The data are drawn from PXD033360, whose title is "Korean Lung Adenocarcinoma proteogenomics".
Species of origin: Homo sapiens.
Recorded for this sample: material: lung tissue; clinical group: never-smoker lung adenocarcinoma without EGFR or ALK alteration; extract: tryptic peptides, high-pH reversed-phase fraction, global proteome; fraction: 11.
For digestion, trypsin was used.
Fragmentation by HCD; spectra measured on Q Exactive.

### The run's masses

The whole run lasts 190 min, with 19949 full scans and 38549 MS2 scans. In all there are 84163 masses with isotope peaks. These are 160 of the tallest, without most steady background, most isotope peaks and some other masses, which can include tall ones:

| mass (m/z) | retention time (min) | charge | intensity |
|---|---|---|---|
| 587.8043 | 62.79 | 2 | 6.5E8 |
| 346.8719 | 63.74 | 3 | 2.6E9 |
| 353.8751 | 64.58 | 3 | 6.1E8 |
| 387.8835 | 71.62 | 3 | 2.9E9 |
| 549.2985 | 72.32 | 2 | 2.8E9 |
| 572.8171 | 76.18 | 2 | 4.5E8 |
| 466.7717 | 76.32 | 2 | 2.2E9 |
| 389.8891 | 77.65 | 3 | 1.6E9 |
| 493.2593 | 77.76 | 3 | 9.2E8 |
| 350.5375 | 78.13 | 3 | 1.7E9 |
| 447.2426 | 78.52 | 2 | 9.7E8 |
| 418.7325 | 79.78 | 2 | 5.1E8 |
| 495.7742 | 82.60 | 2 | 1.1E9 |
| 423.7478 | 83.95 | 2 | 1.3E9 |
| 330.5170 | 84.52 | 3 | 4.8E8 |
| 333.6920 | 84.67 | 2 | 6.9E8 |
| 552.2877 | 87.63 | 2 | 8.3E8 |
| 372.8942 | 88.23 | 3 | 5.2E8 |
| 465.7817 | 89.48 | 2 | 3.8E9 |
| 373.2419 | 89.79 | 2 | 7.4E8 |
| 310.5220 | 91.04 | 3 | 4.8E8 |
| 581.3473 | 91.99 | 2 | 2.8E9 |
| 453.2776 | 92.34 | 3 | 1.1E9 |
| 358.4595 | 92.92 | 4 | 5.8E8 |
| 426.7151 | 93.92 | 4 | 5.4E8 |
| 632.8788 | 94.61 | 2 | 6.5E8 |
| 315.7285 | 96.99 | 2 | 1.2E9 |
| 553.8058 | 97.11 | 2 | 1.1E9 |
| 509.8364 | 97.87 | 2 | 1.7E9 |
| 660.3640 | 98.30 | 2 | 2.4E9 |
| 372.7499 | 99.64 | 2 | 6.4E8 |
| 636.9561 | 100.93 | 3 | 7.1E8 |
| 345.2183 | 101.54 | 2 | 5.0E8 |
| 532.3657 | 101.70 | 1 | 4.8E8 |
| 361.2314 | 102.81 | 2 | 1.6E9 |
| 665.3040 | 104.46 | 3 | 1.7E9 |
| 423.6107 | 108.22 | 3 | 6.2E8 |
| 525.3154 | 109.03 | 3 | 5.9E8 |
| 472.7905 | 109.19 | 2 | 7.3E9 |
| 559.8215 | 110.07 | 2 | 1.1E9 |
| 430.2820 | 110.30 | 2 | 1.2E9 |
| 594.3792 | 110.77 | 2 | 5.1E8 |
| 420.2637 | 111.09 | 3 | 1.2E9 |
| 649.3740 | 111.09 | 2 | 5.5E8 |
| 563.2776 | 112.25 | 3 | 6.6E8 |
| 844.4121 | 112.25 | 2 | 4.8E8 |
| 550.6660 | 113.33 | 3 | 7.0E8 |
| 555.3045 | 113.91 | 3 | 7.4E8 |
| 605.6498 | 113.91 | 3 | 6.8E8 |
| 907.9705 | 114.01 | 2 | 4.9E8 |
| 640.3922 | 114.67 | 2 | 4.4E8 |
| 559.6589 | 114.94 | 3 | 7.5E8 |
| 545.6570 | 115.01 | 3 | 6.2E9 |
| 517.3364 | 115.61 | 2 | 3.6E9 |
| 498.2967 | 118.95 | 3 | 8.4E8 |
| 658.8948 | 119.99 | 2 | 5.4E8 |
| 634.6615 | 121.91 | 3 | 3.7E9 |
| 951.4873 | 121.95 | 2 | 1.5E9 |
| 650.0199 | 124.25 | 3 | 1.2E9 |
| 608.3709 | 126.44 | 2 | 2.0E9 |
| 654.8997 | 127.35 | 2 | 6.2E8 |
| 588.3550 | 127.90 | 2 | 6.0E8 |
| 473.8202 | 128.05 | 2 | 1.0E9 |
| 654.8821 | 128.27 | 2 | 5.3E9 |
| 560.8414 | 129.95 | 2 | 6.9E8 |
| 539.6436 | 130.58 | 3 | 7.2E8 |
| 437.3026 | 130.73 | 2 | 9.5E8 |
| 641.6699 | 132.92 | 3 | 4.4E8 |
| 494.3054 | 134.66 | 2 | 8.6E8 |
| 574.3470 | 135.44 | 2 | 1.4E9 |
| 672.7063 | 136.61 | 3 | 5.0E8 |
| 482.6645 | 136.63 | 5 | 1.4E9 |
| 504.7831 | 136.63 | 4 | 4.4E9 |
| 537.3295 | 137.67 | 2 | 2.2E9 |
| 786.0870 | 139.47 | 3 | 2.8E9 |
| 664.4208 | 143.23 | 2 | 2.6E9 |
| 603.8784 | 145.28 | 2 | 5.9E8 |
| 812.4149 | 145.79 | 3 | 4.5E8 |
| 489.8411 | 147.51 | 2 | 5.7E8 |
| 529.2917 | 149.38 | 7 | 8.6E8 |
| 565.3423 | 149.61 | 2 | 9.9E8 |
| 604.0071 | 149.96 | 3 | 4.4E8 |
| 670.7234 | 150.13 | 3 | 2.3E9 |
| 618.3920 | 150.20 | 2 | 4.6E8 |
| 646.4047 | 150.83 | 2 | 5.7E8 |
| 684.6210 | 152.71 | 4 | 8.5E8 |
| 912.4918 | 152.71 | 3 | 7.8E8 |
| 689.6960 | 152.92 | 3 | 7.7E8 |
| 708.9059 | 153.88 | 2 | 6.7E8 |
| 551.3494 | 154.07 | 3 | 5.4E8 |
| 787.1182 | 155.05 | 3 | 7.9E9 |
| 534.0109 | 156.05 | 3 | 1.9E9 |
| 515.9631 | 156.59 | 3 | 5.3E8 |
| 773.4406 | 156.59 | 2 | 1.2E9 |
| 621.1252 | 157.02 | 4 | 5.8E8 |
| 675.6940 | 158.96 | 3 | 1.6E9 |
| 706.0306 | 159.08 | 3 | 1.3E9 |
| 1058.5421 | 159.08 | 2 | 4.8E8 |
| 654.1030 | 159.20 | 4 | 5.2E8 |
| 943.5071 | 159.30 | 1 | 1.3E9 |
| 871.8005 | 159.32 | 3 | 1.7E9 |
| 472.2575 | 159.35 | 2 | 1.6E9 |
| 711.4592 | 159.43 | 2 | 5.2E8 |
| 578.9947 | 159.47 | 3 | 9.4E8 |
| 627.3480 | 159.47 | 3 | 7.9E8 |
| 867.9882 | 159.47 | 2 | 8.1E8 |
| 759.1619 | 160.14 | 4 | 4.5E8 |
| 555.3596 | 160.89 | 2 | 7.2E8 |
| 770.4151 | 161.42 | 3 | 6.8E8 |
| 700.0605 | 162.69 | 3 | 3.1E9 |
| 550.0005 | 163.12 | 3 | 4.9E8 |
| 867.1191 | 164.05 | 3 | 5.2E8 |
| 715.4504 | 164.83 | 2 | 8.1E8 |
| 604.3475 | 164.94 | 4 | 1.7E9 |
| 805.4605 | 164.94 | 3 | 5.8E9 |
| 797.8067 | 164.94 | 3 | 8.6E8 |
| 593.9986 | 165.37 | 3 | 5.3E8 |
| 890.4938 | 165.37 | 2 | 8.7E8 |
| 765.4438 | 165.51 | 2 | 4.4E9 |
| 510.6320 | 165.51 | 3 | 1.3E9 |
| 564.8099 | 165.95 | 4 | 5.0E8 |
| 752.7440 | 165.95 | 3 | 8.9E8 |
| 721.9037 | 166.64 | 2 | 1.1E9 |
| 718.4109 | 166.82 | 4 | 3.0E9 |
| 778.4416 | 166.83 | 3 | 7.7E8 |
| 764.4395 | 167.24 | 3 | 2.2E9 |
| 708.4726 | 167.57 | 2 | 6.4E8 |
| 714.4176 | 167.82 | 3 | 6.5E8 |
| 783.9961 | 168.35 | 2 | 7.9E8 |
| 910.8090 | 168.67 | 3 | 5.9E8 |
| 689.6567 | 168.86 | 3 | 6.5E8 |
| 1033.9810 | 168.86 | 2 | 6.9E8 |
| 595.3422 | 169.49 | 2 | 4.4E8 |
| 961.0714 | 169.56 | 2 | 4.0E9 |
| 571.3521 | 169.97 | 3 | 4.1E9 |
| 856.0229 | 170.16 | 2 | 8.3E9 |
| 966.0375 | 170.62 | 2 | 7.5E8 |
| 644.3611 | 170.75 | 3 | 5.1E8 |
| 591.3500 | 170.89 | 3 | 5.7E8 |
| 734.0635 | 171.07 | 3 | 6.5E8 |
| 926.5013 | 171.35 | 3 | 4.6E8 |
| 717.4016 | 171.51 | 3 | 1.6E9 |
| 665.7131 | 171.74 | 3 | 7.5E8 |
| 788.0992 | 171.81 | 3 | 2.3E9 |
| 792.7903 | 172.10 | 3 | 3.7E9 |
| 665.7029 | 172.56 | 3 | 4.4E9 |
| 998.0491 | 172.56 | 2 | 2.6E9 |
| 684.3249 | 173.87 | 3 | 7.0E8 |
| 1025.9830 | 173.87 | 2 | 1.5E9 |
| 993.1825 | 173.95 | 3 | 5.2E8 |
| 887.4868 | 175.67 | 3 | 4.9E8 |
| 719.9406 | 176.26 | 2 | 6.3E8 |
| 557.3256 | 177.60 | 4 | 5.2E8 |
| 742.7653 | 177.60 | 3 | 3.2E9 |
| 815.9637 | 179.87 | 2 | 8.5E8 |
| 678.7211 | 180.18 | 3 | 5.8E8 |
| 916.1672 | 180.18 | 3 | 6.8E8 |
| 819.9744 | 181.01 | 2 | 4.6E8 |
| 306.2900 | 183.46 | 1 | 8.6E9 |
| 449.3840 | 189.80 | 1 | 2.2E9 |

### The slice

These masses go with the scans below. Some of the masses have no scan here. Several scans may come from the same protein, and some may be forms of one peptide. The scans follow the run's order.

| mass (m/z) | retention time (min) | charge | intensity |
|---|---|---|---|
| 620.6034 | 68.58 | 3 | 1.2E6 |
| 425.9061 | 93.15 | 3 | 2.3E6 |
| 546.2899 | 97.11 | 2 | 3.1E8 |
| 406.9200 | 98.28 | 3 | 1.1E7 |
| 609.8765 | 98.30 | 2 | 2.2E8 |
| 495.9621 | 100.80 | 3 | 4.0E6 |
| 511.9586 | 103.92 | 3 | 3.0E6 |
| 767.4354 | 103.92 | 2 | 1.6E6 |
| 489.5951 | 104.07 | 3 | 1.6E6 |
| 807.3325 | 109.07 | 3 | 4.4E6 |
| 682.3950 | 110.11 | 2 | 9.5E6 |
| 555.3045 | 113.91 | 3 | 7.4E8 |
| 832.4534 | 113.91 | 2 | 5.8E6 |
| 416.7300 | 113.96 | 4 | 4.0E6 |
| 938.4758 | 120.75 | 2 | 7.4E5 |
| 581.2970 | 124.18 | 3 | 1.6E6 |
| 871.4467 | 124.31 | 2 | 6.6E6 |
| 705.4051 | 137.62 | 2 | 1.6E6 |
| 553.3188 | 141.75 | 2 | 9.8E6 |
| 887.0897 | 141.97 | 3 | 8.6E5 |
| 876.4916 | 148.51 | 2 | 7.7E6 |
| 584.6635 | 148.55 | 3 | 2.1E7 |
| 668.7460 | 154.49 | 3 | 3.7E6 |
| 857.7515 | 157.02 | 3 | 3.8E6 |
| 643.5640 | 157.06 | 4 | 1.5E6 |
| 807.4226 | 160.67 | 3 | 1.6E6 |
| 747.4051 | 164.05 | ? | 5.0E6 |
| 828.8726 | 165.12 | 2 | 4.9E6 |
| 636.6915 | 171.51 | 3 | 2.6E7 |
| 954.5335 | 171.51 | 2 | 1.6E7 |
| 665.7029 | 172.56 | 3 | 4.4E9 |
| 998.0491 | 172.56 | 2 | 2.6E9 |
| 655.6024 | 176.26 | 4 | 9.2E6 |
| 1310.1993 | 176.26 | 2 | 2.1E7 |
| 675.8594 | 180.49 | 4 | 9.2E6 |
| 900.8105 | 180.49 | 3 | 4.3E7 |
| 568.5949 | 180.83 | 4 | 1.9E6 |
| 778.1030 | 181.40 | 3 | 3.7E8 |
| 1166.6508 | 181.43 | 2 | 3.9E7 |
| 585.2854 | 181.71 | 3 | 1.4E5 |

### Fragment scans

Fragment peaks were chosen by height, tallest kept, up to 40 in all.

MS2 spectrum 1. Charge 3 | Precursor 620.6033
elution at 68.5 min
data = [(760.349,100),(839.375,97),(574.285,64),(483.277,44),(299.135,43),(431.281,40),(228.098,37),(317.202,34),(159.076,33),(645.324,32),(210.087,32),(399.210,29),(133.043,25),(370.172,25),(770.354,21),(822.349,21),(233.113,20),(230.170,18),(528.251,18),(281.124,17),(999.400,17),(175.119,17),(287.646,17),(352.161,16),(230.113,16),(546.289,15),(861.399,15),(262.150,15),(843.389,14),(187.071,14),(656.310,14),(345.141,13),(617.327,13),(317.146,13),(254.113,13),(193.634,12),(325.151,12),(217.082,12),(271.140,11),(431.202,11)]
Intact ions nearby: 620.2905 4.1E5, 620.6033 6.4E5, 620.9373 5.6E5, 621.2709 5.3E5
Assignment: (tmt)-SPC(cam)ADTC(cam)S(-h2o)NQEHSR (fairly confident)
Protein: Mucin-5AC (MUC5AC, P98088)
Fragment matches:
imm. C(cam) 133.043
internal AD-CO 159.076
y1 175.119
internal AD 187.071
internal DT 217.082
whole tag 230.170
y2 262.150
b1 317.202
y3 399.210
y4 528.251
a3 546.289
b3 574.285
a4 617.327
b4 645.324
y5 656.310
b5 760.349
y6 770.354
y7-NH3 822.349
y7 839.375
b6-H2O 843.389
b6 861.399
y8 999.400

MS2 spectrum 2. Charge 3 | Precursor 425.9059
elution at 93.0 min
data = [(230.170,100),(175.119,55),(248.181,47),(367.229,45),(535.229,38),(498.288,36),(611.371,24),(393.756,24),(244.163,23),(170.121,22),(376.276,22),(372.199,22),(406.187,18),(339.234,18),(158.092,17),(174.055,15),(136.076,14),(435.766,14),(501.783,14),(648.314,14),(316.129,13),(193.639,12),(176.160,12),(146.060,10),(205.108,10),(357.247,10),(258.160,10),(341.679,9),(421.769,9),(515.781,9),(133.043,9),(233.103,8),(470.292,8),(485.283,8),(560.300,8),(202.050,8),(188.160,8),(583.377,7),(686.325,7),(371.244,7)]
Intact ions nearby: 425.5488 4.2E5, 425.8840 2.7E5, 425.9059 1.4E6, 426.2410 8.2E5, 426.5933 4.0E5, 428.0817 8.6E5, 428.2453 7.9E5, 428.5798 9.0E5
Assignment: (tmt)-RELIEC(cam)AR (confident)
Protein: Talin-2 (TLN2, Q9Y4G6)
Fragment matches:
imm. C(cam) 133.043
y1-NH3 158.092
y1 175.119
b1++ 193.639
whole tag 230.170
b2++ 258.160
b4++ 371.244
y6-H2O++ 372.199
y3 406.187
b5++ 435.766
b2-NH3 498.288
b6++ 515.781
y4 535.229
b3-NH3 611.371
y5 648.314

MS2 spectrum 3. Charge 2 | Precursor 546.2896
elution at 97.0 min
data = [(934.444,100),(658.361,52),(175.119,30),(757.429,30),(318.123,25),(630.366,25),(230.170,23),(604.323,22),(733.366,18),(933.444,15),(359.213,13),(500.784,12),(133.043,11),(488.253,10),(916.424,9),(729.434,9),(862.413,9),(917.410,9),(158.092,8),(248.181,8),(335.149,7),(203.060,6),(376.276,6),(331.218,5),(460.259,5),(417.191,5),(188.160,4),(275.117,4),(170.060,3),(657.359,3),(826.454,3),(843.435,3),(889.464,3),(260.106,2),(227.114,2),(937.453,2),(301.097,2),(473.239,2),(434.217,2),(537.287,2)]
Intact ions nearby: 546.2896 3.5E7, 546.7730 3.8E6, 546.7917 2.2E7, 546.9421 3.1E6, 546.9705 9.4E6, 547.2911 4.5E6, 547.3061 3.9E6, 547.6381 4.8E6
Assignment: (tmt)-EEGLVC(cam)R (confident)
Protein: Mucin-5AC (MUC5AC, P98088)
Fragment matches:
imm. C(cam) 133.043
y1-NH3 158.092
y1 175.119
whole tag 230.170
internal VC(cam) 260.106
y2-NH3 318.123
a1 331.218
y2 335.149
b1 359.213
y3-NH3 417.191
y3 434.217
a2 460.259
b2 488.253
prec-H2O++ 537.287
y5 604.323
a4 630.366
b4 658.361
a5 729.434
y6 733.366
b5 757.429

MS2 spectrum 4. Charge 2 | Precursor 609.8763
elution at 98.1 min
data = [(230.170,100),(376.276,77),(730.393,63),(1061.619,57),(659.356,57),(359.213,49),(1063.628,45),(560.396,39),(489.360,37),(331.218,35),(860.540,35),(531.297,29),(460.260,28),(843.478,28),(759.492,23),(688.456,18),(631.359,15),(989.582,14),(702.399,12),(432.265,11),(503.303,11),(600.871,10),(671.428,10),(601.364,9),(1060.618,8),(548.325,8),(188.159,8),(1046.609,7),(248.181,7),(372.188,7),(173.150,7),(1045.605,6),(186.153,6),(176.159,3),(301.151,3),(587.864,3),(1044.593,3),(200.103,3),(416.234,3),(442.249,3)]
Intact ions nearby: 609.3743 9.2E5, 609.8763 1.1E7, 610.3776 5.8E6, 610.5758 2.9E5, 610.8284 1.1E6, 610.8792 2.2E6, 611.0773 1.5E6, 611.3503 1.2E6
Assignment: (tmt)-ETAQALK(tmt) (fairly confident) or (tmt)-ETAQAIK(tmt) (doubtful)
I/L variants: identical fragment masses.
Protein: Talin-2 (TLN2, Q9Y4G6) (or a close relative)
Fragment matches, taking the likeliest candidate:
internal AQ 200.103
whole tag 230.170
internal TAQ 301.151
a1 331.218
b1 359.213
internal TAQA 372.188
y1 376.276
a2 432.265
b2-H2O 442.249
b2 460.260
y2 489.360
a3 503.303
b3 531.297
y3 560.396
prec-H2O++ 600.871
prec-NH3++ 601.364
a4 631.359
b4 659.356
y4-NH3 671.428
y4 688.456
a5 702.399
b5 730.393
y5 759.492
b6 843.478
y6 860.540

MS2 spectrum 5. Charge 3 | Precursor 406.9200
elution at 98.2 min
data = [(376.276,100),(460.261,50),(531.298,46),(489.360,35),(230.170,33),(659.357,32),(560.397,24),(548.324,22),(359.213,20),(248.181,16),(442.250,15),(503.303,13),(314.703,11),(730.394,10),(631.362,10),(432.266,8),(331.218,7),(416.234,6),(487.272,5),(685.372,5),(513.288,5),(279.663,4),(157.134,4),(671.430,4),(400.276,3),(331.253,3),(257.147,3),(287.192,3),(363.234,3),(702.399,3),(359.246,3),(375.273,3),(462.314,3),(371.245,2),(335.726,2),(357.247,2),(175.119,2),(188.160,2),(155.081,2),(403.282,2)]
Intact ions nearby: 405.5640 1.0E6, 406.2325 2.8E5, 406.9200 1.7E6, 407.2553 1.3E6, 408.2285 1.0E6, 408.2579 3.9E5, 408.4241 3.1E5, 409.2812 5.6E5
The same neutral mass as scan 4, at another charge and at about the same time. Shared peaks include that scan's b1, b2, b3, b4, b5, y1, y2 and y3.
Assignment: (tmt)-ETAQALK(tmt) (fairly confident) or (tmt)-ETAQAIK(tmt) (doubtful)
I/L variants: identical fragment masses.
Protein: Talin-2 (TLN2, Q9Y4G6) (or a close relative)
Fragment matches, taking the likeliest candidate:
whole tag 230.170
a1 331.218
b1 359.213
y1-NH3 359.246
y1 376.276
a2 432.266
b2-H2O 442.250
b2 460.261
y2 489.360
a3 503.303
b3-H2O 513.288
b3 531.298
y3 560.397
a4 631.362
b4 659.357
y4-NH3 671.430
a5 702.399
b5 730.394

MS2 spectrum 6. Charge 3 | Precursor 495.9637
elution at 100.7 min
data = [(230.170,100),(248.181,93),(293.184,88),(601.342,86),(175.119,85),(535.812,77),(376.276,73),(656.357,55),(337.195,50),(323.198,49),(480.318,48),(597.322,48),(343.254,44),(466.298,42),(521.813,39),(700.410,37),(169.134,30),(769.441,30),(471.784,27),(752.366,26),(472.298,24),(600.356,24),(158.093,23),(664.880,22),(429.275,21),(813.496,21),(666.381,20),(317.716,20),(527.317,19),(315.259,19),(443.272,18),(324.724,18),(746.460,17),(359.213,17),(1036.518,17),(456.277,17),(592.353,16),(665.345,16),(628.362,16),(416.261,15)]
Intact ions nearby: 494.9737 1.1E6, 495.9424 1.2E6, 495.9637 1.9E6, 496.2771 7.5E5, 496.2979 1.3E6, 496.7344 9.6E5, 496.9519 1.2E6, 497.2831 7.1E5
Assignment: (tmt)-SRAELVGQLQR (confident)
Protein: Phospholysine phosphohistidine inorganic pyrophosphate phosphatase (LHPP, Q9H008)
Fragment matches:
y1-NH3 158.093
y1 175.119
whole tag 230.170
b4++ 337.195
y3 416.261
b6++ 443.272
b2-NH3 456.277
b7++ 471.784
b3-NH3 527.317
b8++ 535.812
b9++ 592.353
y5 601.342
b4-NH3 656.357
y6 700.410
b5-NH3 769.441
y7 813.496

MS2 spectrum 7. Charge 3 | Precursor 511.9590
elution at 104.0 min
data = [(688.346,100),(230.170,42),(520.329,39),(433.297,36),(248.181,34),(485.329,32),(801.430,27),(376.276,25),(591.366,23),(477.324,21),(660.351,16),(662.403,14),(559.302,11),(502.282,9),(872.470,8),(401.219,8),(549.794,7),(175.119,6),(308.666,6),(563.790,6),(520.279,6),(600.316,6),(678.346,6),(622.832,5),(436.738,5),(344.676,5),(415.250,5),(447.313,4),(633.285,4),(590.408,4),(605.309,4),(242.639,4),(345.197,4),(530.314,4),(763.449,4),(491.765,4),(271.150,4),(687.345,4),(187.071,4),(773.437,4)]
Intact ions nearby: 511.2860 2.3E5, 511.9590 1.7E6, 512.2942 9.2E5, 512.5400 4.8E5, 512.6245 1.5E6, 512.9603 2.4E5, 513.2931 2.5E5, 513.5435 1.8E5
Assignment: (tmt)-GQSGELAAASGK(tmt) (confident)
Protein: Talin-2 (TLN2, Q9Y4G6)
Fragment matches:
internal GE 187.071
whole tag 230.170
y1 376.276
b2 415.250
y2 433.297
b3 502.282
y3 520.329
b4 559.302
y4 591.366
a5 660.351
y5 662.403
b5 688.346
a6 773.437
b6 801.430
b7 872.470

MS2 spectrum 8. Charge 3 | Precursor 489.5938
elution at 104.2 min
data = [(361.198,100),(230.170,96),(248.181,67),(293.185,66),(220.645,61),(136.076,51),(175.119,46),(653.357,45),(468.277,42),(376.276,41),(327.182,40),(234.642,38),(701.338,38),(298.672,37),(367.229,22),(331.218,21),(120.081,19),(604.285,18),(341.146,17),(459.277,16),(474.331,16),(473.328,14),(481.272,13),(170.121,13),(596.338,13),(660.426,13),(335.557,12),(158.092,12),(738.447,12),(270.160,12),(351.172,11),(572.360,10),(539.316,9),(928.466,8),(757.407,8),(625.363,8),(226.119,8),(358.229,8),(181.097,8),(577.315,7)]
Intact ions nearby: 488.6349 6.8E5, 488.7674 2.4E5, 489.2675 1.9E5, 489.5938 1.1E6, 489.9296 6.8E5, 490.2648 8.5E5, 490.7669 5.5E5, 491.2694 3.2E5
Assignment: (tmt)-THAGGLPQDWR (confident)
Protein: Mucin-5AC (MUC5AC, P98088)
Fragment matches:
y1-NH3 158.092
y1 175.119
internal PQ 226.119
whole tag 230.170
b2++ 234.642
b3++ 270.160
b4++ 298.672
b5++ 327.182
b1 331.218
internal PQD 341.146
y5++ 351.172
y2 361.198
b2 468.277
b3 539.316
b4 596.338
y4 604.285
a5 625.363
b5 653.357
y5 701.338
y8 928.466

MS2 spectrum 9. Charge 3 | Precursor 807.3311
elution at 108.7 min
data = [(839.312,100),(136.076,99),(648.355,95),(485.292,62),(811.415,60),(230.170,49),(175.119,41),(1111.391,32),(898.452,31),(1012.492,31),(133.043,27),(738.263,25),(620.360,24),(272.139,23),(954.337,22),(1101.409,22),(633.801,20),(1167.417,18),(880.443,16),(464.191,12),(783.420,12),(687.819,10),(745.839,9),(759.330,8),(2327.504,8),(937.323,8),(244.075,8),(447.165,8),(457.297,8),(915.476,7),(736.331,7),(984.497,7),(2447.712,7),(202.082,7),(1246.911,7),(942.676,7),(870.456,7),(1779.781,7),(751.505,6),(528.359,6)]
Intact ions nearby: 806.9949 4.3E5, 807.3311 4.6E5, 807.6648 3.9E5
Assignment: (tmt)-PGTYYSNC(cam)M(ox)FDTC(cam)NC(cam)ER (fairly confident)
Protein: Mucin-5AC (MUC5AC, P98088)
Fragment matches:
imm. C(cam) 133.043
imm. Y 136.076
y1 175.119
internal SN 202.082
whole tag 230.170
y3-NH3 447.165
a3 457.297
y3 464.191
b3 485.292
a4 620.360
b4 648.355
y5 738.263
a5 783.420
b5 811.415
y6 839.312
a6 870.456
b6-H2O 880.443
b6 898.452
y7-NH3 937.323
y7 954.337
a7 984.497
b7 1012.492
y8 1101.409

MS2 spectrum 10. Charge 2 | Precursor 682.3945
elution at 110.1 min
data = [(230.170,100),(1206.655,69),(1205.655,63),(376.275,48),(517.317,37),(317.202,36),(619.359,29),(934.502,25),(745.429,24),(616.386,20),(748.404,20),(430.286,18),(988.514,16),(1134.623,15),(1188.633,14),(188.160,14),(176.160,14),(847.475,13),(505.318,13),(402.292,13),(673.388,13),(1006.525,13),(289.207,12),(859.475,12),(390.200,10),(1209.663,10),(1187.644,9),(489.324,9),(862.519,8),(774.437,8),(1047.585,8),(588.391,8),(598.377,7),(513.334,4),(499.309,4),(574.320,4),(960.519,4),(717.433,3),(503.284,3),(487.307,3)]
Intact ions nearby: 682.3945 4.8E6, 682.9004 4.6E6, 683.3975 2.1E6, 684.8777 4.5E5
Assignment: (tmt)-SLSVENEK(tmt) (confident)
Protein: Mucin-5AC (MUC5AC, P98088)
Fragment matches:
whole tag 230.170
a1 289.207
b1 317.202
y1 376.275
a2 402.292
b2 430.286
y2-H2O 487.307
a3 489.324
b3-H2O 499.309
y2 505.318
b3 517.317
a4 588.391
b4-H2O 598.377
b4 616.386
y3 619.359
prec-H2O++ 673.388
a5 717.433
b5 745.429
y4 748.404
y5 847.475
b6 859.475
y6 934.502
a7 960.519
b7 988.514
y7 1047.585

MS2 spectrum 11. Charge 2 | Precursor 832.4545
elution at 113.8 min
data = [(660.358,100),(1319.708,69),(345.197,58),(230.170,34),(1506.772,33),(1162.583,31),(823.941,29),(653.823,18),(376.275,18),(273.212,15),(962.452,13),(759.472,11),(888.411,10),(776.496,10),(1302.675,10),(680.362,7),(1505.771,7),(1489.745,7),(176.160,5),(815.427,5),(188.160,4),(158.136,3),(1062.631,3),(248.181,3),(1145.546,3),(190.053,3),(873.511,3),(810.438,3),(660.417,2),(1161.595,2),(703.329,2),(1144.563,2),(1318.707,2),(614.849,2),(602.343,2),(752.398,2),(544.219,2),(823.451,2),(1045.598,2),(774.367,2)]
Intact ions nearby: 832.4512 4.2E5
Assignment: (tmt)-DPC(cam)TANPFRK(tmt) (confident)
Protein: Mucin-5AC (MUC5AC, P98088) (or a close relative)
Fragment matches:
whole tag 230.170
b1 345.197
y1 376.275
internal PC(cam)TAN 544.219
y9++ 660.358
b4 703.329
y4-NH3 759.472
b5 774.367
y4 776.496
prec-H2O++ 823.451
prec-NH3++ 823.941
y5-NH3 873.511
b6 888.411
y7-NH3 1045.598
y7 1062.631
y9-NH3 1302.675
y9 1319.708

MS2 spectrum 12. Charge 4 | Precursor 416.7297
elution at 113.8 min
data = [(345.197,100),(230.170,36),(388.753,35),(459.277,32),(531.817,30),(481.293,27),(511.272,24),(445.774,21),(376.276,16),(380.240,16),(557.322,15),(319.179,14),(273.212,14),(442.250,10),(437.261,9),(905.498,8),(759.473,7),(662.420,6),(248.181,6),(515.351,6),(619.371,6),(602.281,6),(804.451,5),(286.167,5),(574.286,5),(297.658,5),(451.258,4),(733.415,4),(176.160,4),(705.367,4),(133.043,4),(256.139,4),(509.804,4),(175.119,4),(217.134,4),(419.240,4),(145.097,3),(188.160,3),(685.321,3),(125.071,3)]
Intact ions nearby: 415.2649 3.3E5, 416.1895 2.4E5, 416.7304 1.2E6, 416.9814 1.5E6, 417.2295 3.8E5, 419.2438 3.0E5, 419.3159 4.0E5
Assignment: (tmt)-DPC(cam)TANPFRK(tmt) (confident)
Protein: Mucin-5AC (MUC5AC, P98088) (or a close relative)
Fragment matches:
imm. C(cam) 133.043
whole tag 230.170
b1 345.197
y1 376.276
y4-NH3++ 380.240
y4++ 388.753
y5-NH3++ 437.261
b2 442.250
y5++ 445.774
y6++ 481.293
y2-NH3 515.351
y7++ 531.817
a3 574.286
b3 602.281
y3-NH3 662.420
b4-H2O 685.321
y4-NH3 759.473

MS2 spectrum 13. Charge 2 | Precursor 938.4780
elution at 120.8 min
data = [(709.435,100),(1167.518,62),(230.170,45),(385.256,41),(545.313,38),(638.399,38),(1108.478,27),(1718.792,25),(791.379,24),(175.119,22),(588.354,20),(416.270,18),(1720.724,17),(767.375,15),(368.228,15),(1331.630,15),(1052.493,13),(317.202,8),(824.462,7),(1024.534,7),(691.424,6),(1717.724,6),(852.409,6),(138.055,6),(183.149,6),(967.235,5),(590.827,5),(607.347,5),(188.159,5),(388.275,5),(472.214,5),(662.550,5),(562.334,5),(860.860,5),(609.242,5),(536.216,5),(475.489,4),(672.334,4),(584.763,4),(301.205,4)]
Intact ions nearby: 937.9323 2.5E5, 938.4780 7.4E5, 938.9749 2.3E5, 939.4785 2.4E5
Assignment: (tmt)-SVEC(triox)RAEDAPGVPLR (fairly confident)
Protein: Mucin-5AC (MUC5AC, P98088)
Fragment matches:
y1 175.119
whole tag 230.170
b1 317.202
y3-NH3 368.228
y3 385.256
a2 388.275
b2 416.270
internal RAED 472.214
internal VEC(triox)R 536.216
b3 545.313
y11++ 590.827
y6 638.399
y7 709.435
y8 824.462
b5 852.409
y10 1024.534
b7 1052.493
b8 1167.518
y12 1331.630

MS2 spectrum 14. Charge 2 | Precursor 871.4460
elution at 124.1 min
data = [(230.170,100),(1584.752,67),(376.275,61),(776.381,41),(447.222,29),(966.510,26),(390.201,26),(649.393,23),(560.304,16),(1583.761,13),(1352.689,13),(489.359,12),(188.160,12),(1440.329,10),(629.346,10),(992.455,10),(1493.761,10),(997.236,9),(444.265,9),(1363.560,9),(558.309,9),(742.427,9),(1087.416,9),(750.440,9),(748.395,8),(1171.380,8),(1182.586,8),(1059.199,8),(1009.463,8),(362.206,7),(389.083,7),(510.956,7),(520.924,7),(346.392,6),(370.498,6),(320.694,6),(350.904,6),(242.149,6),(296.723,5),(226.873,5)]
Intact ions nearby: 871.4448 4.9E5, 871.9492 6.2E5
Assignment: (tmt)-C(cam)GLTDSETC(cam)LK(tmt) (confident)
Protein: Mucin-5AC (MUC5AC, P98088)
Fragment matches:
whole tag 230.170
a1 362.206
y1 376.275
b1 390.201
b2 447.222
y2 489.359
b3 560.304
y3 649.393
y4 750.440
b5 776.381
y6 966.510
b7 992.455
y8 1182.586
y10 1352.689

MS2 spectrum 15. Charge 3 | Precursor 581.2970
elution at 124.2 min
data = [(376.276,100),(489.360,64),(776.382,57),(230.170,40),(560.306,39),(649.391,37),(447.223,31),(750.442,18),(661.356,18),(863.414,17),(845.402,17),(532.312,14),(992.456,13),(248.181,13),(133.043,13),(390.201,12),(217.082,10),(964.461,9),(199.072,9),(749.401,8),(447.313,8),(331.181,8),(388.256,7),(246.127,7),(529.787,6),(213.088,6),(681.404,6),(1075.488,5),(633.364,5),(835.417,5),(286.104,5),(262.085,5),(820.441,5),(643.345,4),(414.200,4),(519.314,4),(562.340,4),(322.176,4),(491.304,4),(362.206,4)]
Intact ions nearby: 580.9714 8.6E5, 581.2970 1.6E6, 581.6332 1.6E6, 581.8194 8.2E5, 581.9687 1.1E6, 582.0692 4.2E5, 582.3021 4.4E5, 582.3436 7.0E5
Same neutral mass as scan 14, in a different charge state and at about the same time. Shared peaks include scan 14's b2, b3, b5, b7, y1, y2, y3 and y4.
Assignment: (tmt)-C(cam)GLTDSETC(cam)LK(tmt) (fairly confident)
Protein: Mucin-5AC (MUC5AC, P98088)
Fragment matches:
imm. C(cam) 133.043
internal TD-H2O 199.072
internal TD 217.082
whole tag 230.170
internal TC(cam) 262.085
a1 362.206
y1 376.276
b1 390.201
b2 447.223
y2 489.360
a3 532.312
b3 560.306
a4 633.364
b4-H2O 643.345
y3 649.391
b4 661.356
y4 750.442
b5 776.382
a6 835.417
b6-H2O 845.402
b6 863.414
a7 964.461
b7 992.456
b8-H2O 1075.488

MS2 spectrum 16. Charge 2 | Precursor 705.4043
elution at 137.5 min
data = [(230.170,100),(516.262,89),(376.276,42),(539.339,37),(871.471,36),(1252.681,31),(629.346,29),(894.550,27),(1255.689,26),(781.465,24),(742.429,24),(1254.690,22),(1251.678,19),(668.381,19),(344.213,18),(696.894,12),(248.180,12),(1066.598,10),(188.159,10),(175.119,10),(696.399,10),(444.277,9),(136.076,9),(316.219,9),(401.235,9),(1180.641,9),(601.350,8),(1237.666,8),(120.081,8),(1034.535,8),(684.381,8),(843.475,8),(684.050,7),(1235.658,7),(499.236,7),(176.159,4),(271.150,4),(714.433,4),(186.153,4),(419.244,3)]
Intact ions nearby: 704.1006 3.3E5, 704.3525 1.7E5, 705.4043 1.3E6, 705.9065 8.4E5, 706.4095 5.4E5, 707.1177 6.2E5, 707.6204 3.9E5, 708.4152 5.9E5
Assignment: (tmt)-NGDILEYK(tmt) (confident)
Protein: Talin-2 (TLN2, Q9Y4G6)
Fragment matches:
imm. Y 136.076
whole tag 230.170
a1 316.219
b1 344.213
y1 376.276
b2 401.235
b3-NH3 499.236
b3 516.262
y2 539.339
a4 601.350
b4 629.346
y3 668.381
prec-H2O++ 696.399
prec-NH3++ 696.894
a5 714.433
b5 742.429
y4 781.465
a6 843.475
b6 871.471
y5 894.550
b7 1034.535
y7 1066.598

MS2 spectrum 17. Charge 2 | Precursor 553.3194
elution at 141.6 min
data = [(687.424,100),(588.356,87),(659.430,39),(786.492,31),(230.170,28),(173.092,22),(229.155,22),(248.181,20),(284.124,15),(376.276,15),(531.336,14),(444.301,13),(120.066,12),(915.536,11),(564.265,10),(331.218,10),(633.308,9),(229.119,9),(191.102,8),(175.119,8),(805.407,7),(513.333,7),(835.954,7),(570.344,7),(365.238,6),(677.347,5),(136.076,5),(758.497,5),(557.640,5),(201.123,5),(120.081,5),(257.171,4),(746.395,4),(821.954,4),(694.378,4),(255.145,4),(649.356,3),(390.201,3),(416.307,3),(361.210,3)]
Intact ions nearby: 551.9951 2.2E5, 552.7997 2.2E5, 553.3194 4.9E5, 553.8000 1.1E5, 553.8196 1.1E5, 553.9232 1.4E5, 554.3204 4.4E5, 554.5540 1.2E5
Assignment: (tmt)-TLSGVVEAT (confident)
Protein: Mucin-5AC (MUC5AC, P98088)
Fragment matches:
y1 120.066
y2-H2O 173.092
y2 191.102
internal LS 201.123
internal VE 229.119
whole tag 230.170
b1 331.218
a2 416.307
b2 444.301
b3 531.336
b4-H2O 570.344
b4 588.356
a5 659.430
b5 687.424
a6 758.497
b6 786.492
b7 915.536

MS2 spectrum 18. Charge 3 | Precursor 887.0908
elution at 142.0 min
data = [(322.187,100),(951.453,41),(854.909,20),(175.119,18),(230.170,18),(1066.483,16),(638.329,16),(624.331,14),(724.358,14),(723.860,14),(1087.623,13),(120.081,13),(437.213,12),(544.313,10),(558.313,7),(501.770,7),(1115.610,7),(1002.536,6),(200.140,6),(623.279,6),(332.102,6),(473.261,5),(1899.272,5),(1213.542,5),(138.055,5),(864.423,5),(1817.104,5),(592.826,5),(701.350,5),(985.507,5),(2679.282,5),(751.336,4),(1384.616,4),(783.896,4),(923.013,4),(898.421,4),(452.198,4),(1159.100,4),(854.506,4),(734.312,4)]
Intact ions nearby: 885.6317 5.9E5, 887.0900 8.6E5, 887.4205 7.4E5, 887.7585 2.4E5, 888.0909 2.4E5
Assignment: (tmt)-LRGQTC(cam)GLC(cam)GNFN(deam)SIQADDFR (confident)
Protein: Mucin-5AC (MUC5AC, P98088)
Fragment matches:
imm. F 120.081
y1 175.119
whole tag 230.170
y2 322.187
internal C(cam)GN 332.102
y3 437.213
b6++ 473.261
b7++ 501.770
b8++ 558.313
y5 623.279
b9++ 638.329
b11++ 723.860
b11++ isotope 724.358
y6-NH3 734.312
y6 751.336
b13++ 854.909
y7 864.423
b14++ 898.421
y8 951.453
b7-NH3 985.507
b7 1002.536
y9 1066.483
a8 1087.623
b8 1115.610
y10 1213.542
y12 1384.616

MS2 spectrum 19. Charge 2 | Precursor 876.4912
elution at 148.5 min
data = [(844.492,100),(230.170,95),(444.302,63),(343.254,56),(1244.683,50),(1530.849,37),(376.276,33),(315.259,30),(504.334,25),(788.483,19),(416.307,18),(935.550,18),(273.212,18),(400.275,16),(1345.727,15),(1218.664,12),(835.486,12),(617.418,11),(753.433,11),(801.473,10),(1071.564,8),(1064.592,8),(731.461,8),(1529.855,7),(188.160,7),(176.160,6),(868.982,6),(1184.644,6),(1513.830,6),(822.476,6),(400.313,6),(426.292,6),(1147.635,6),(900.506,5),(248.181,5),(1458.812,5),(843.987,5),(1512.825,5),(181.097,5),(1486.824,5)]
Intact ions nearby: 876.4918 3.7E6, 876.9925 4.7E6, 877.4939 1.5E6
Assignment: (tmt)-LTPM(ox)EFGNLQK(tmt) (confident)
Protein: Mucin-5AC (MUC5AC, P98088)
Fragment matches:
whole tag 230.170
a1 315.259
b1 343.254
y1 376.276
a2 416.307
b2-H2O 426.292
b2 444.302
y2 504.334
y3 617.418
y4 731.461
b5-CH4SO 753.433
y5 788.483
prec-CH4SO++ 844.492
b6-CH4SO 900.506
y6 935.550
y7 1064.592
b8-CH4SO 1071.564
y8-CH4SO 1147.635
b9-CH4SO 1184.644
y9-CH4SO 1244.683
y10-CH4SO 1345.727

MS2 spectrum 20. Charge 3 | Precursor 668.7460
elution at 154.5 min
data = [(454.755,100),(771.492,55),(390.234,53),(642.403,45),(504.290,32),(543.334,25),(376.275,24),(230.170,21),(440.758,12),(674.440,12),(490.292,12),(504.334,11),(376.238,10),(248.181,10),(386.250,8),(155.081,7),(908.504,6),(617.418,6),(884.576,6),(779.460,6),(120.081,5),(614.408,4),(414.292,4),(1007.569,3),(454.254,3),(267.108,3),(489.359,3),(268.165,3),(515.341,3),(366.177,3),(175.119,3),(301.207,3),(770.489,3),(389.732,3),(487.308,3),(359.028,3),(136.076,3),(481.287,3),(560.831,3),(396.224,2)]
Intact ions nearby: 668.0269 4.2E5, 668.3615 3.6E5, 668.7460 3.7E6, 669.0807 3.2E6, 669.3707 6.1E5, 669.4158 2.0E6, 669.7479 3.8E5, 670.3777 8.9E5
Assignment: (tmt)-AIEVHEVLLPGLQK(tmt) (confident)
Protein: Fumarate hydratase, mitochondrial (FH, P07954)
Fragment matches:
internal PG 155.081
whole tag 230.170
internal HE 267.108
internal LPG 268.165
b1 301.207
internal EVH 366.177
y1 376.275
y5++ 386.250
b5++ 390.234
internal PGLQ 396.224
b2 414.292
b6++ 454.755
y2-NH3 487.308
b7++ 504.290
y2 504.334
a3 515.341
b3 543.334
b8++ 560.831
a4 614.408
y3 617.418
b4 642.403
y4 674.440
y5 771.492
b5 779.460
y6 884.576
b6 908.504
b7 1007.569

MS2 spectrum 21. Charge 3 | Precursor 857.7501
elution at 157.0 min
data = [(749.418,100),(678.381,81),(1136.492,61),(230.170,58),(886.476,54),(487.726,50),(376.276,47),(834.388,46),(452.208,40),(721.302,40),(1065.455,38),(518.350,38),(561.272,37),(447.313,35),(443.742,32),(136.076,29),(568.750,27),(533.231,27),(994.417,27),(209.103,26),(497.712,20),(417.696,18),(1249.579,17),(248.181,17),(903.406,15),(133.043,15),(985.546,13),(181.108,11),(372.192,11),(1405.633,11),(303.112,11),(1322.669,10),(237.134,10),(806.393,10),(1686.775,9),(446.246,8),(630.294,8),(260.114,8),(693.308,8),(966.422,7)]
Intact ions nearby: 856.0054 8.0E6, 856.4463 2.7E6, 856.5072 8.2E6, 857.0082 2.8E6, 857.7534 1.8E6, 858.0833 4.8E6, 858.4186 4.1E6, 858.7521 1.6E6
Assignment: (tmt)-SEDC(cam)LC(cam)AALSSYVHAC(cam)AAK(tmt) (confident)
Protein: Mucin-5AC (MUC5AC, P98088) (or a close relative)
Fragment matches:
imm. C(cam) 133.043
imm. Y 136.076
internal HA-CO 181.108
internal HA 209.103
whole tag 230.170
internal VH 237.134
internal C(cam)AA 303.112
y1 376.276
y6++ 443.742
b2 446.246
y2 447.313
y3 518.350
b3 561.272
y4 678.381
a4 693.308
b4 721.302
y5 749.418
a5 806.393
b5 834.388
y6 886.476
a6 966.422
y7 985.546
b6 994.417
b7 1065.455
b8 1136.492
b9 1249.579
y10 1322.669
b11-H2O 1405.633

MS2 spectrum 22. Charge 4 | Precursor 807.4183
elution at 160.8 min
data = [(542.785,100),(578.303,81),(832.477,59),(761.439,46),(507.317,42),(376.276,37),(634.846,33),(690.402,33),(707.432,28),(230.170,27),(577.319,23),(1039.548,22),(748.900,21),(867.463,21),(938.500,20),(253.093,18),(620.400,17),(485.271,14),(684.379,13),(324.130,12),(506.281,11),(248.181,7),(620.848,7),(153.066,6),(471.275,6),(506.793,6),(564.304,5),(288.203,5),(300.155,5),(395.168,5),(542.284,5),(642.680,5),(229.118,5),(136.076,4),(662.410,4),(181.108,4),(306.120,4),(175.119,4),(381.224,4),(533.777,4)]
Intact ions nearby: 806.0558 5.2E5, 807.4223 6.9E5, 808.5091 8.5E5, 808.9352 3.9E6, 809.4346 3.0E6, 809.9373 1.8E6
Assignment: (tmt)-FEALAAHDALVELSGAM(ox)NTTAC(cam)SLMK(tmt) selected as M+1 (confident)
Protein: Fumarate hydratase, mitochondrial (FH, P07954)
Fragment matches:
internal VE 229.118
whole tag 230.170
internal HD 253.093
internal DAL 300.155
internal AHD 324.130
y1 376.276
internal AAHD 395.168
b7++ 485.271
b2 506.281
y2 507.317
b8-H2O++ 533.777
b8++ 542.785
b3 577.319
b9++ 578.303
y3 620.400
b10++ 634.846
a4 662.410
b11++ 684.379
b4 690.402
y4 707.432
b12++ 748.900
b5 761.439
b6 832.477
y5 867.463
y6 938.500
y7 1039.548

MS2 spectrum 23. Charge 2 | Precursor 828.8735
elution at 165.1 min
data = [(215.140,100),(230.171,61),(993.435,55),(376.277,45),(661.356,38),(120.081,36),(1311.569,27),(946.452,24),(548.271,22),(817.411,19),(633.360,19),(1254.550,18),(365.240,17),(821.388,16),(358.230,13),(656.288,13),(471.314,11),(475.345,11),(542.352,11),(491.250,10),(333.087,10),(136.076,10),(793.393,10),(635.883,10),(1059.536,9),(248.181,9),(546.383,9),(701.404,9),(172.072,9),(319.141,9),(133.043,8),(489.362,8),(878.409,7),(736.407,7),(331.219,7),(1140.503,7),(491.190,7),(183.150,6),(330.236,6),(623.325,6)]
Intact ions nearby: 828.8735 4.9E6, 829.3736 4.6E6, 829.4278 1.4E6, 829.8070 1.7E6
Assignment: (tmt)-TC(cam)GLC(cam)GDFNGMPV (confident)
Protein: Mucin-5AC (MUC5AC, P98088)
Fragment matches:
imm. F 120.081
imm. C(cam) 133.043
internal NG 172.072
y2 215.140
whole tag 230.171
internal FNG 319.141
b1 331.219
internal C(cam)GD 333.087
b2 491.250
b3 548.271
a4 633.360
b4 661.356
a5 793.393
b5 821.388
b6 878.409
b7 993.435
b8 1140.503
b9 1254.550
b10 1311.569

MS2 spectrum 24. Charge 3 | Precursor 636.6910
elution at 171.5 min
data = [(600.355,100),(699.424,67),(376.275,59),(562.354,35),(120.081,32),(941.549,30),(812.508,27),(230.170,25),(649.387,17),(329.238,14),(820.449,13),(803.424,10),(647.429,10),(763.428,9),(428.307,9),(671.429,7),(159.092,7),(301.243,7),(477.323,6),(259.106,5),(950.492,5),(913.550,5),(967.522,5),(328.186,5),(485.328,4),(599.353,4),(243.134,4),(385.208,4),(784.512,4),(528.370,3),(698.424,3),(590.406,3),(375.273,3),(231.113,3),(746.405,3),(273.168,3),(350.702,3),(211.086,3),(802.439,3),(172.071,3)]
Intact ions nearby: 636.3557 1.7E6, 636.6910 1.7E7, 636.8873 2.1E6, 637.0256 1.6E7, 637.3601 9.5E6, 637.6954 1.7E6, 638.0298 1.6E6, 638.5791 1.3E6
Assignment: (tmt)-VVGDVLEFGNSWK(tmt) (confident)
Protein: Mucin-5AC (MUC5AC, P98088)
Fragment matches:
imm. F 120.081
imm. W 159.092
internal GN 172.071
whole tag 230.170
internal LE 243.134
internal GNS 259.106
y2-NH3++ 273.168
a1 301.243
internal DVL 328.186
b1 329.238
y1 376.275
internal GDVL 385.208
b2 428.307
b3 485.328
y2 562.354
b4 600.355
y3 649.387
a5 671.429
b5 699.424
y4-NH3 746.405
y4 763.428
a6 784.512
y5-H2O 802.439
y5-NH3 803.424
b6 812.508
y5 820.449
a7 913.550
b7 941.549
y6-NH3 950.492
y6 967.522

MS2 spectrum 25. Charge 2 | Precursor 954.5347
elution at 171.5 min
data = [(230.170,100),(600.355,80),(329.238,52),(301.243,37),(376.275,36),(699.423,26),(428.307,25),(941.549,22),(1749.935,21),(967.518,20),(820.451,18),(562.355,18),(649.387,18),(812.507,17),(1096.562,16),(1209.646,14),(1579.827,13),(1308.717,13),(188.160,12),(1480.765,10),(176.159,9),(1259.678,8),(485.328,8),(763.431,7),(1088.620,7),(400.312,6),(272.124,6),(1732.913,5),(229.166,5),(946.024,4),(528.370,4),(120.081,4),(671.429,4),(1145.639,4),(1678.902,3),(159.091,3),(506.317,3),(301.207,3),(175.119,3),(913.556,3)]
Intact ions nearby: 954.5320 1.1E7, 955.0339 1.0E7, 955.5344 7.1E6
The same neutral mass as scan 24, at another charge and at about the same time. The peaks in common include that scan's b6, b7, y1, y2, y3, y4, y5 and y6.
Assignment: (tmt)-VVGDVLEFGNSWK(tmt) (confident)
Protein: Mucin-5AC (MUC5AC, P98088)
Fragment matches:
imm. F 120.081
imm. W 159.091
whole tag 230.170
internal VGD 272.124
a1 301.243
b1 329.238
y1 376.275
a2 400.312
b2 428.307
b3 485.328
y2 562.355
b4 600.355
y3 649.387
a5 671.429
b5 699.423
y4 763.431
b6 812.507
y5 820.451
a7 913.556
b7 941.549
prec-NH3++ 946.024
y6 967.518
b8 1088.620
y7 1096.562
b9 1145.639
y8 1209.646
b10 1259.678
y9 1308.717
y11 1480.765
y12 1579.827

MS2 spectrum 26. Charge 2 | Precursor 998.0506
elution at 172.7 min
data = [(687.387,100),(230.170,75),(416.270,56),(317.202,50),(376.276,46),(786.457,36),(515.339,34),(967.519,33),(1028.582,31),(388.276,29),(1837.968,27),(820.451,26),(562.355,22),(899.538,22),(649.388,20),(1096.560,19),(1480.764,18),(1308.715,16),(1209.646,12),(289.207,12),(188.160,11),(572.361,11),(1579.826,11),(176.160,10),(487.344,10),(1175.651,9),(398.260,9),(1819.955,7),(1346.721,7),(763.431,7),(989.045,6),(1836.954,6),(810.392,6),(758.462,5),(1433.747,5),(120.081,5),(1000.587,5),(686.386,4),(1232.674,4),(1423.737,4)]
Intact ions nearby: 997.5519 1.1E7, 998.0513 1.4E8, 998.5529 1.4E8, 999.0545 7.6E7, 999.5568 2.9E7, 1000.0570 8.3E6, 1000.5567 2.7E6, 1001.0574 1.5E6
Compared with scan 25, the neutral mass is about 87.03 Da heavier. Recurring here: scan 25's y4, y5, y6, y7, y8, y9, y11 and y12. Moved by the same mass: that scan's b1 to 416.270 (b2 here), b2 to 515.339 (b3 here), b3 to 572.361 (b4 here), b4 to 687.387 (b5 here), b5 to 786.457 (b6 here).
Assignment: (tmt)-SVVGDVLEFGNSWK(tmt) (confident)
Protein: Mucin-5AC (MUC5AC, P98088)
Fragment matches:
imm. F 120.081
whole tag 230.170
a1 289.207
b1 317.202
y1 376.276
a2 388.276
b2-H2O 398.260
b2 416.270
a3 487.344
b3 515.339
y2 562.355
b4 572.361
y3 649.388
b5 687.387
a6 758.462
y4 763.431
b6 786.457
y5 820.451
b7 899.538
y6 967.519
prec-H2O++ 989.045
a8 1000.587
b8 1028.582
y7 1096.560
b9 1175.651
y8 1209.646
b10 1232.674
y9 1308.715
b11 1346.721
y10 1423.737
b12 1433.747
y11 1480.764
y12 1579.826

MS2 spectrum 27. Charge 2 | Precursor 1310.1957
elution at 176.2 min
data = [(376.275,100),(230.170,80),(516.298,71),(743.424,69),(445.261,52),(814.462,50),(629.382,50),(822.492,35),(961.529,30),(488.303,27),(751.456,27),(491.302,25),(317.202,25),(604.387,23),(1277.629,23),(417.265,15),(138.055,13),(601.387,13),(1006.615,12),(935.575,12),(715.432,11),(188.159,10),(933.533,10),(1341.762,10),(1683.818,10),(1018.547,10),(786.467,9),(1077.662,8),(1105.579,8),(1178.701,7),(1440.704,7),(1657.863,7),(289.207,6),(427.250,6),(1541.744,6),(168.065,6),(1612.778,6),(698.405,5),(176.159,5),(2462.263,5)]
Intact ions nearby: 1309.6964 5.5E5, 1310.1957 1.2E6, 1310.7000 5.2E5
Assignment: (tmt)-SQALNAFGSGDYTAAIAFLDK(tmt) selected as M+1 (confident)
Protein: DnaJ homolog subfamily C member 3 (DNAJC3, Q13217)
Fragment matches:
whole tag 230.170
a1 289.207
b1 317.202
y1 376.275
a2 417.265
b2-H2O 427.250
b2 445.261
a3 488.303
y2 491.302
b3 516.298
a4 601.387
y3 604.387
b4 629.382
a5 715.432
b5 743.424
y4 751.456
a6 786.467
b6 814.462
y5 822.492
a7 933.533
y6 935.575
b7 961.529
y7 1006.615
b8 1018.547
b9 1105.579
y9 1178.701
b11 1277.629
y10 1341.762
b12 1440.704
b13 1541.744
b14 1612.778
y14 1657.863
b15 1683.818

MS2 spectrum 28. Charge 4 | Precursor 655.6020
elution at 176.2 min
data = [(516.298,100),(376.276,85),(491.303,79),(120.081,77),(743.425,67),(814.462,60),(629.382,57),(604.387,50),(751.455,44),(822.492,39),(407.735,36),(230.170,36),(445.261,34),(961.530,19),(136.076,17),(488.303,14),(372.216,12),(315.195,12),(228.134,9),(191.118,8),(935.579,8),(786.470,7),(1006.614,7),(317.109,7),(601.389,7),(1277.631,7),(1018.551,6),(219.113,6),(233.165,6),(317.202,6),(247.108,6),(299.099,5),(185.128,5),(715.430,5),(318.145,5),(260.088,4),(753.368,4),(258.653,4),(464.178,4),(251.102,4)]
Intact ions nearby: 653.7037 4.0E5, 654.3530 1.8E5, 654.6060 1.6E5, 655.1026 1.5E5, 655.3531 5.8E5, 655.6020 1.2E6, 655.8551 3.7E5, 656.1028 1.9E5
Assignment: (tmt)-SQALNAFGSGDYTAAIAFLDK(tmt) selected as M+1 (confident)
Protein: DnaJ homolog subfamily C member 3 (DNAJC3, Q13217)
Fragment matches:
imm. F 120.081
imm. Y 136.076
internal AL 185.128
internal AF-CO 191.118
internal AF 219.113
internal LN 228.134
whole tag 230.170
internal SGD 260.088
internal GSGD 317.109
b1 317.202
y1 376.276
b2 445.261
a3 488.303
y2 491.303
b3 516.298
a4 601.389
y3 604.387
b4 629.382
a5 715.430
b5 743.425
y4 751.455
a6 786.470
b6 814.462
y5 822.492
y6 935.579
b7 961.530
y7 1006.614
b8 1018.551
b11 1277.631

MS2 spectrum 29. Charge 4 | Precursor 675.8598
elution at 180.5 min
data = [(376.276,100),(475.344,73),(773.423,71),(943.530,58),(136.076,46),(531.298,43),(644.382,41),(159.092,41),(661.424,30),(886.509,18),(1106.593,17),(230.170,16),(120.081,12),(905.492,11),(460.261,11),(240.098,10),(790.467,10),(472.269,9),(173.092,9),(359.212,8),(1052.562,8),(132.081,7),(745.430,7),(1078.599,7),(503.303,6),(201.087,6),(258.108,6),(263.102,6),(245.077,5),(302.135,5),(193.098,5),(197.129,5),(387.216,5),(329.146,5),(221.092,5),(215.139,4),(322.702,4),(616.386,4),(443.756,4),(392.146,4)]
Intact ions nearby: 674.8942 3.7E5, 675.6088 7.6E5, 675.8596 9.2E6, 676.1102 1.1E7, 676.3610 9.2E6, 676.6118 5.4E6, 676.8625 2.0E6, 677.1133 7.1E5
Assignment: (tmt)-ETAIELGYLTAEQFDEWVK(tmt) (confident)
Protein: Fumarate hydratase, mitochondrial (FH, P07954)
Fragment matches:
imm. F 120.081
imm. Y 136.076
imm. W 159.092
internal TA 173.092
internal GY-CO 193.098
internal LT-H2O 197.129
internal AE 201.087
internal LT 215.139
internal GY 221.092
whole tag 230.170
internal EQ-H2O 240.098
internal DE 245.077
internal EQ 258.108
internal FD 263.102
internal TAE 302.135
y3-NH3++ 322.702
internal AEQ 329.146
b1 359.212
y1 376.276
internal FDE 392.146
b2 460.261
y2 475.344
a3 503.303
b3 531.298
a4 616.386
b4 644.382
y3 661.424
a5 745.430
b5 773.423
y4 790.467
b6 886.509
y5 905.492
b7 943.530
y6 1052.562
a8 1078.599
b8 1106.593

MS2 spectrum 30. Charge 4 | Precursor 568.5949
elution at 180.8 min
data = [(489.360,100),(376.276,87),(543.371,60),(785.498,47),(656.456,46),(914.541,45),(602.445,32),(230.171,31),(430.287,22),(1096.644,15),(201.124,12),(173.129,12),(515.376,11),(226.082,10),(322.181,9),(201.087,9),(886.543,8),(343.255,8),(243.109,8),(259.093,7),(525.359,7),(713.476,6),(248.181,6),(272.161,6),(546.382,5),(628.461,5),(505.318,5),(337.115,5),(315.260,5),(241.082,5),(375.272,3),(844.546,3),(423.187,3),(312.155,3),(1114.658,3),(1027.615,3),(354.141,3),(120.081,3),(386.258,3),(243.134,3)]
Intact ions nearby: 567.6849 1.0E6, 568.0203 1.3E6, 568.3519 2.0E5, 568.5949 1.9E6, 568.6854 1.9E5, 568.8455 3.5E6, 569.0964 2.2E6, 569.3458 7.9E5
Assignment: (tmt)-LSLLEELSLAENQLLK(tmt) (confident)
Protein: Mimecan (OGN, P20774)
Fragment matches:
internal SL-CO 173.129
internal AE 201.087
internal SL 201.124
whole tag 230.171
internal EE-H2O 241.082
internal NQ 243.109
internal LE 243.134
internal EE 259.093
internal SLA 272.161
a1 315.260
b1 343.255
y1 376.276
b2 430.287
y2 489.360
a3 515.376
b3-H2O 525.359
b3 543.371
y3 602.445
a4 628.461
b4 656.456
y4-NH3 713.476
b5 785.498
y5 844.546
a6 886.543
b6 914.541
b8-H2O 1096.644
b8 1114.658

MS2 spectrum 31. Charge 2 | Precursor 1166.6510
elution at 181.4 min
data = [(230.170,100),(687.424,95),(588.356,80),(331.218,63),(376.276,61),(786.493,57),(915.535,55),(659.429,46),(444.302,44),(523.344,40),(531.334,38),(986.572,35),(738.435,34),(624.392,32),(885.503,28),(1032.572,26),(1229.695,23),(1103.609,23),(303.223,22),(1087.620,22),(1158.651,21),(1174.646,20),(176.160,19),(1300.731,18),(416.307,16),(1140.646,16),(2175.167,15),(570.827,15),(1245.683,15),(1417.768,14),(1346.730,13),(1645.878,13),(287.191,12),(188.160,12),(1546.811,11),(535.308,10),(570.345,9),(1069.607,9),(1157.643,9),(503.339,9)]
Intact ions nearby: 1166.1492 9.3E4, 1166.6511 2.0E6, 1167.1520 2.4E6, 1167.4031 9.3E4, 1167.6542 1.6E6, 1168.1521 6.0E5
Against scan 17, this peptide measures about 1226.66 Da heavier. The peaks in common include that scan's b1, b2, b3, b4, b5, b6 and b7. Moved by the same mass: that scan's y1 to 1346.730 (y10 here), y2 to 1417.768 (y11 here).
Assignment: (tmt)-TLSGVVEATAAAFFNTFK(tmt) (confident)
Protein: Mucin-5AC (MUC5AC, P98088)
Fragment matches:
whole tag 230.170
a1 303.223
b1 331.218
y1 376.276
a2 416.307
b2 444.302
a3 503.339
y2 523.344
b3 531.334
b4-H2O 570.345
b4 588.356
y3 624.392
a5 659.429
b5 687.424
y4 738.435
b6 786.493
y5 885.503
b7 915.535
b8 986.572
y6 1032.572
b9-H2O 1069.607
b9 1087.620
y7 1103.609
b10-H2O 1140.646
prec-H2O++ 1157.643
b10 1158.651
y8 1174.646
b11 1229.695
y9 1245.683
b12 1300.731
y10 1346.730
y11 1417.768
y12 1546.811
y13 1645.878

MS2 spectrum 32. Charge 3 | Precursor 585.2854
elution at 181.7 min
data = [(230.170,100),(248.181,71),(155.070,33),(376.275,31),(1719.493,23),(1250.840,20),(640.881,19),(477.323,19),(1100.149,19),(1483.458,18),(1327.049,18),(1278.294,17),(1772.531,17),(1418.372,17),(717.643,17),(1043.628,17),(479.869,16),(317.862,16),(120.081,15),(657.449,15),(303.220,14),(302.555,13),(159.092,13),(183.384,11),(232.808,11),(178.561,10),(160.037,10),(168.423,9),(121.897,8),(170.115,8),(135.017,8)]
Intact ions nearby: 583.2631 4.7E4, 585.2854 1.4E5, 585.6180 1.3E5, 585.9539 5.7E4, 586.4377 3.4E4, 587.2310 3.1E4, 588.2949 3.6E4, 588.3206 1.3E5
Assignment: no confident match

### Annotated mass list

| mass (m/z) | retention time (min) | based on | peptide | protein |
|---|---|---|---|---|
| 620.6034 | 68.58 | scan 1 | (tmt)-SPC(cam)ADTC(cam)S(-h2o)NQEHSR | MUC5AC |
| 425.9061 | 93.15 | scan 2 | (tmt)-RELIEC(cam)AR | TLN2 |
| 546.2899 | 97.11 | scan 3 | (tmt)-EEGLVC(cam)R | MUC5AC |
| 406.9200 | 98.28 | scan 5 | (tmt)-ETAQALK(tmt) | TLN2 (or a close relative) |
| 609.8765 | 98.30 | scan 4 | (tmt)-ETAQALK(tmt) | TLN2 (or a close relative) |
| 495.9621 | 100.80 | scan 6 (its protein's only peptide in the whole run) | (tmt)-SRAELVGQLQR | LHPP (rests on one peptide) |
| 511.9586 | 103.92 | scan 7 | (tmt)-GQSGELAAASGK(tmt) | TLN2 |
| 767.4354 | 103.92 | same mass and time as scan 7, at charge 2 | (tmt)-GQSGELAAASGK(tmt) | TLN2 |
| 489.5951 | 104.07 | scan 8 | (tmt)-THAGGLPQDWR | MUC5AC |
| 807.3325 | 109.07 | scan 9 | (tmt)-PGTYYSNC(cam)M(ox)FDTC(cam)NC(cam)ER | MUC5AC |
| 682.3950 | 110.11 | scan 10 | (tmt)-SLSVENEK(tmt) | MUC5AC |
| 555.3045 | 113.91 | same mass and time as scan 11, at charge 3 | (tmt)-DPC(cam)TANPFRK(tmt) | MUC5AC (or a close relative) |
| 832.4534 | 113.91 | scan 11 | (tmt)-DPC(cam)TANPFRK(tmt) | MUC5AC (or a close relative) |
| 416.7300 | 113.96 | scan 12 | (tmt)-DPC(cam)TANPFRK(tmt) | MUC5AC (or a close relative) |
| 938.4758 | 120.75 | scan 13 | (tmt)-SVEC(triox)RAEDAPGVPLR | MUC5AC |
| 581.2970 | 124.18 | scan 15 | (tmt)-C(cam)GLTDSETC(cam)LK(tmt) | MUC5AC |
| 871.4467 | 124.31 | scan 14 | (tmt)-C(cam)GLTDSETC(cam)LK(tmt) | MUC5AC |
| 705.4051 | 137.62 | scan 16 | (tmt)-NGDILEYK(tmt) | TLN2 |
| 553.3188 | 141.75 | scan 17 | (tmt)-TLSGVVEAT | MUC5AC |
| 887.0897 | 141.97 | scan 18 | (tmt)-LRGQTC(cam)GLC(cam)GNFN(deam)SIQADDFR | MUC5AC |
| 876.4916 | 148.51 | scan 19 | (tmt)-LTPM(ox)EFGNLQK(tmt) | MUC5AC |
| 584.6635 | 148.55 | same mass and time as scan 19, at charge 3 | (tmt)-LTPM(ox)EFGNLQK(tmt) | MUC5AC |
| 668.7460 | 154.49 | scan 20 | (tmt)-AIEVHEVLLPGLQK(tmt) | FH |
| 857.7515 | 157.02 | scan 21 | (tmt)-SEDC(cam)LC(cam)AALSSYVHAC(cam)AAK(tmt) | MUC5AC (or a close relative) |
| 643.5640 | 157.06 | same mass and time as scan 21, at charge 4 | (tmt)-SEDC(cam)LC(cam)AALSSYVHAC(cam)AAK(tmt) | MUC5AC (or a close relative) |
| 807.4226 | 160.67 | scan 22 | (tmt)-FEALAAHDALVELSGAM(ox)NTTAC(cam)SLMK(tmt) selected as M+1 | FH |
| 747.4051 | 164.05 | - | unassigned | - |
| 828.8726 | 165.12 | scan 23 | (tmt)-TC(cam)GLC(cam)GDFNGMPV | MUC5AC |
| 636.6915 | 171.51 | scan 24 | (tmt)-VVGDVLEFGNSWK(tmt) | MUC5AC |
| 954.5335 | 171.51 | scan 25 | (tmt)-VVGDVLEFGNSWK(tmt) | MUC5AC |
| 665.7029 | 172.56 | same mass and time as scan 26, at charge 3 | (tmt)-SVVGDVLEFGNSWK(tmt) | MUC5AC |
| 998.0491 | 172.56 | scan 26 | (tmt)-SVVGDVLEFGNSWK(tmt) | MUC5AC |
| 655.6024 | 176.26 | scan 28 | (tmt)-SQALNAFGSGDYTAAIAFLDK(tmt) selected as M+1 | DNAJC3 |
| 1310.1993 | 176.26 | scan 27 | (tmt)-SQALNAFGSGDYTAAIAFLDK(tmt) selected as M+1 | DNAJC3 |
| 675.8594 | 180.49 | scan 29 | (tmt)-ETAIELGYLTAEQFDEWVK(tmt) | FH |
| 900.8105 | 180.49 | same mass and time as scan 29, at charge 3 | (tmt)-ETAIELGYLTAEQFDEWVK(tmt) | FH |
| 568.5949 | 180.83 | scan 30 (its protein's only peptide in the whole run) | (tmt)-LSLLEELSLAENQLLK(tmt) | OGN (rests on one peptide) |
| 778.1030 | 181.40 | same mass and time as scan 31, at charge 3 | (tmt)-TLSGVVEATAAAFFNTFK(tmt) | MUC5AC |
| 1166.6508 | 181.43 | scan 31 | (tmt)-TLSGVVEATAAAFFNTFK(tmt) | MUC5AC |
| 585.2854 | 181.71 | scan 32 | unassigned | - |

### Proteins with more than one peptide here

- Scans 1, 3, 8, 9, 10, 11, 12, 13, 14, 15, 17, 18, 19, 21, 23, 24, 25, 26 and 31: 16 peptides of Mucin-5AC (MUC5AC, P98088). These scans cover residues 207-219, 230-240, 319-329, 349-362, 478-488, 563-601, 618-625, 650-685, 1053-1066, 1079-1088, 1426-1440 and 1814-1820 of its 5654 residues. 2 of the peptides could also come from a close relative.
- Scans 2, 4, 5, 7 and 16: 4 peptides of Talin-2 (TLN2, Q9Y4G6). These scans cover residues 77-84, 1125-1131, 1264-1275 and 1949-1956 of its 2542 residues. 1 of the peptides could also come from a close relative.
- Scans 20, 22 and 29: 3 peptides of Fumarate hydratase, mitochondrial (FH, P07954). These scans cover residues 200-213, 312-337 and 484-502 of its 510 residues.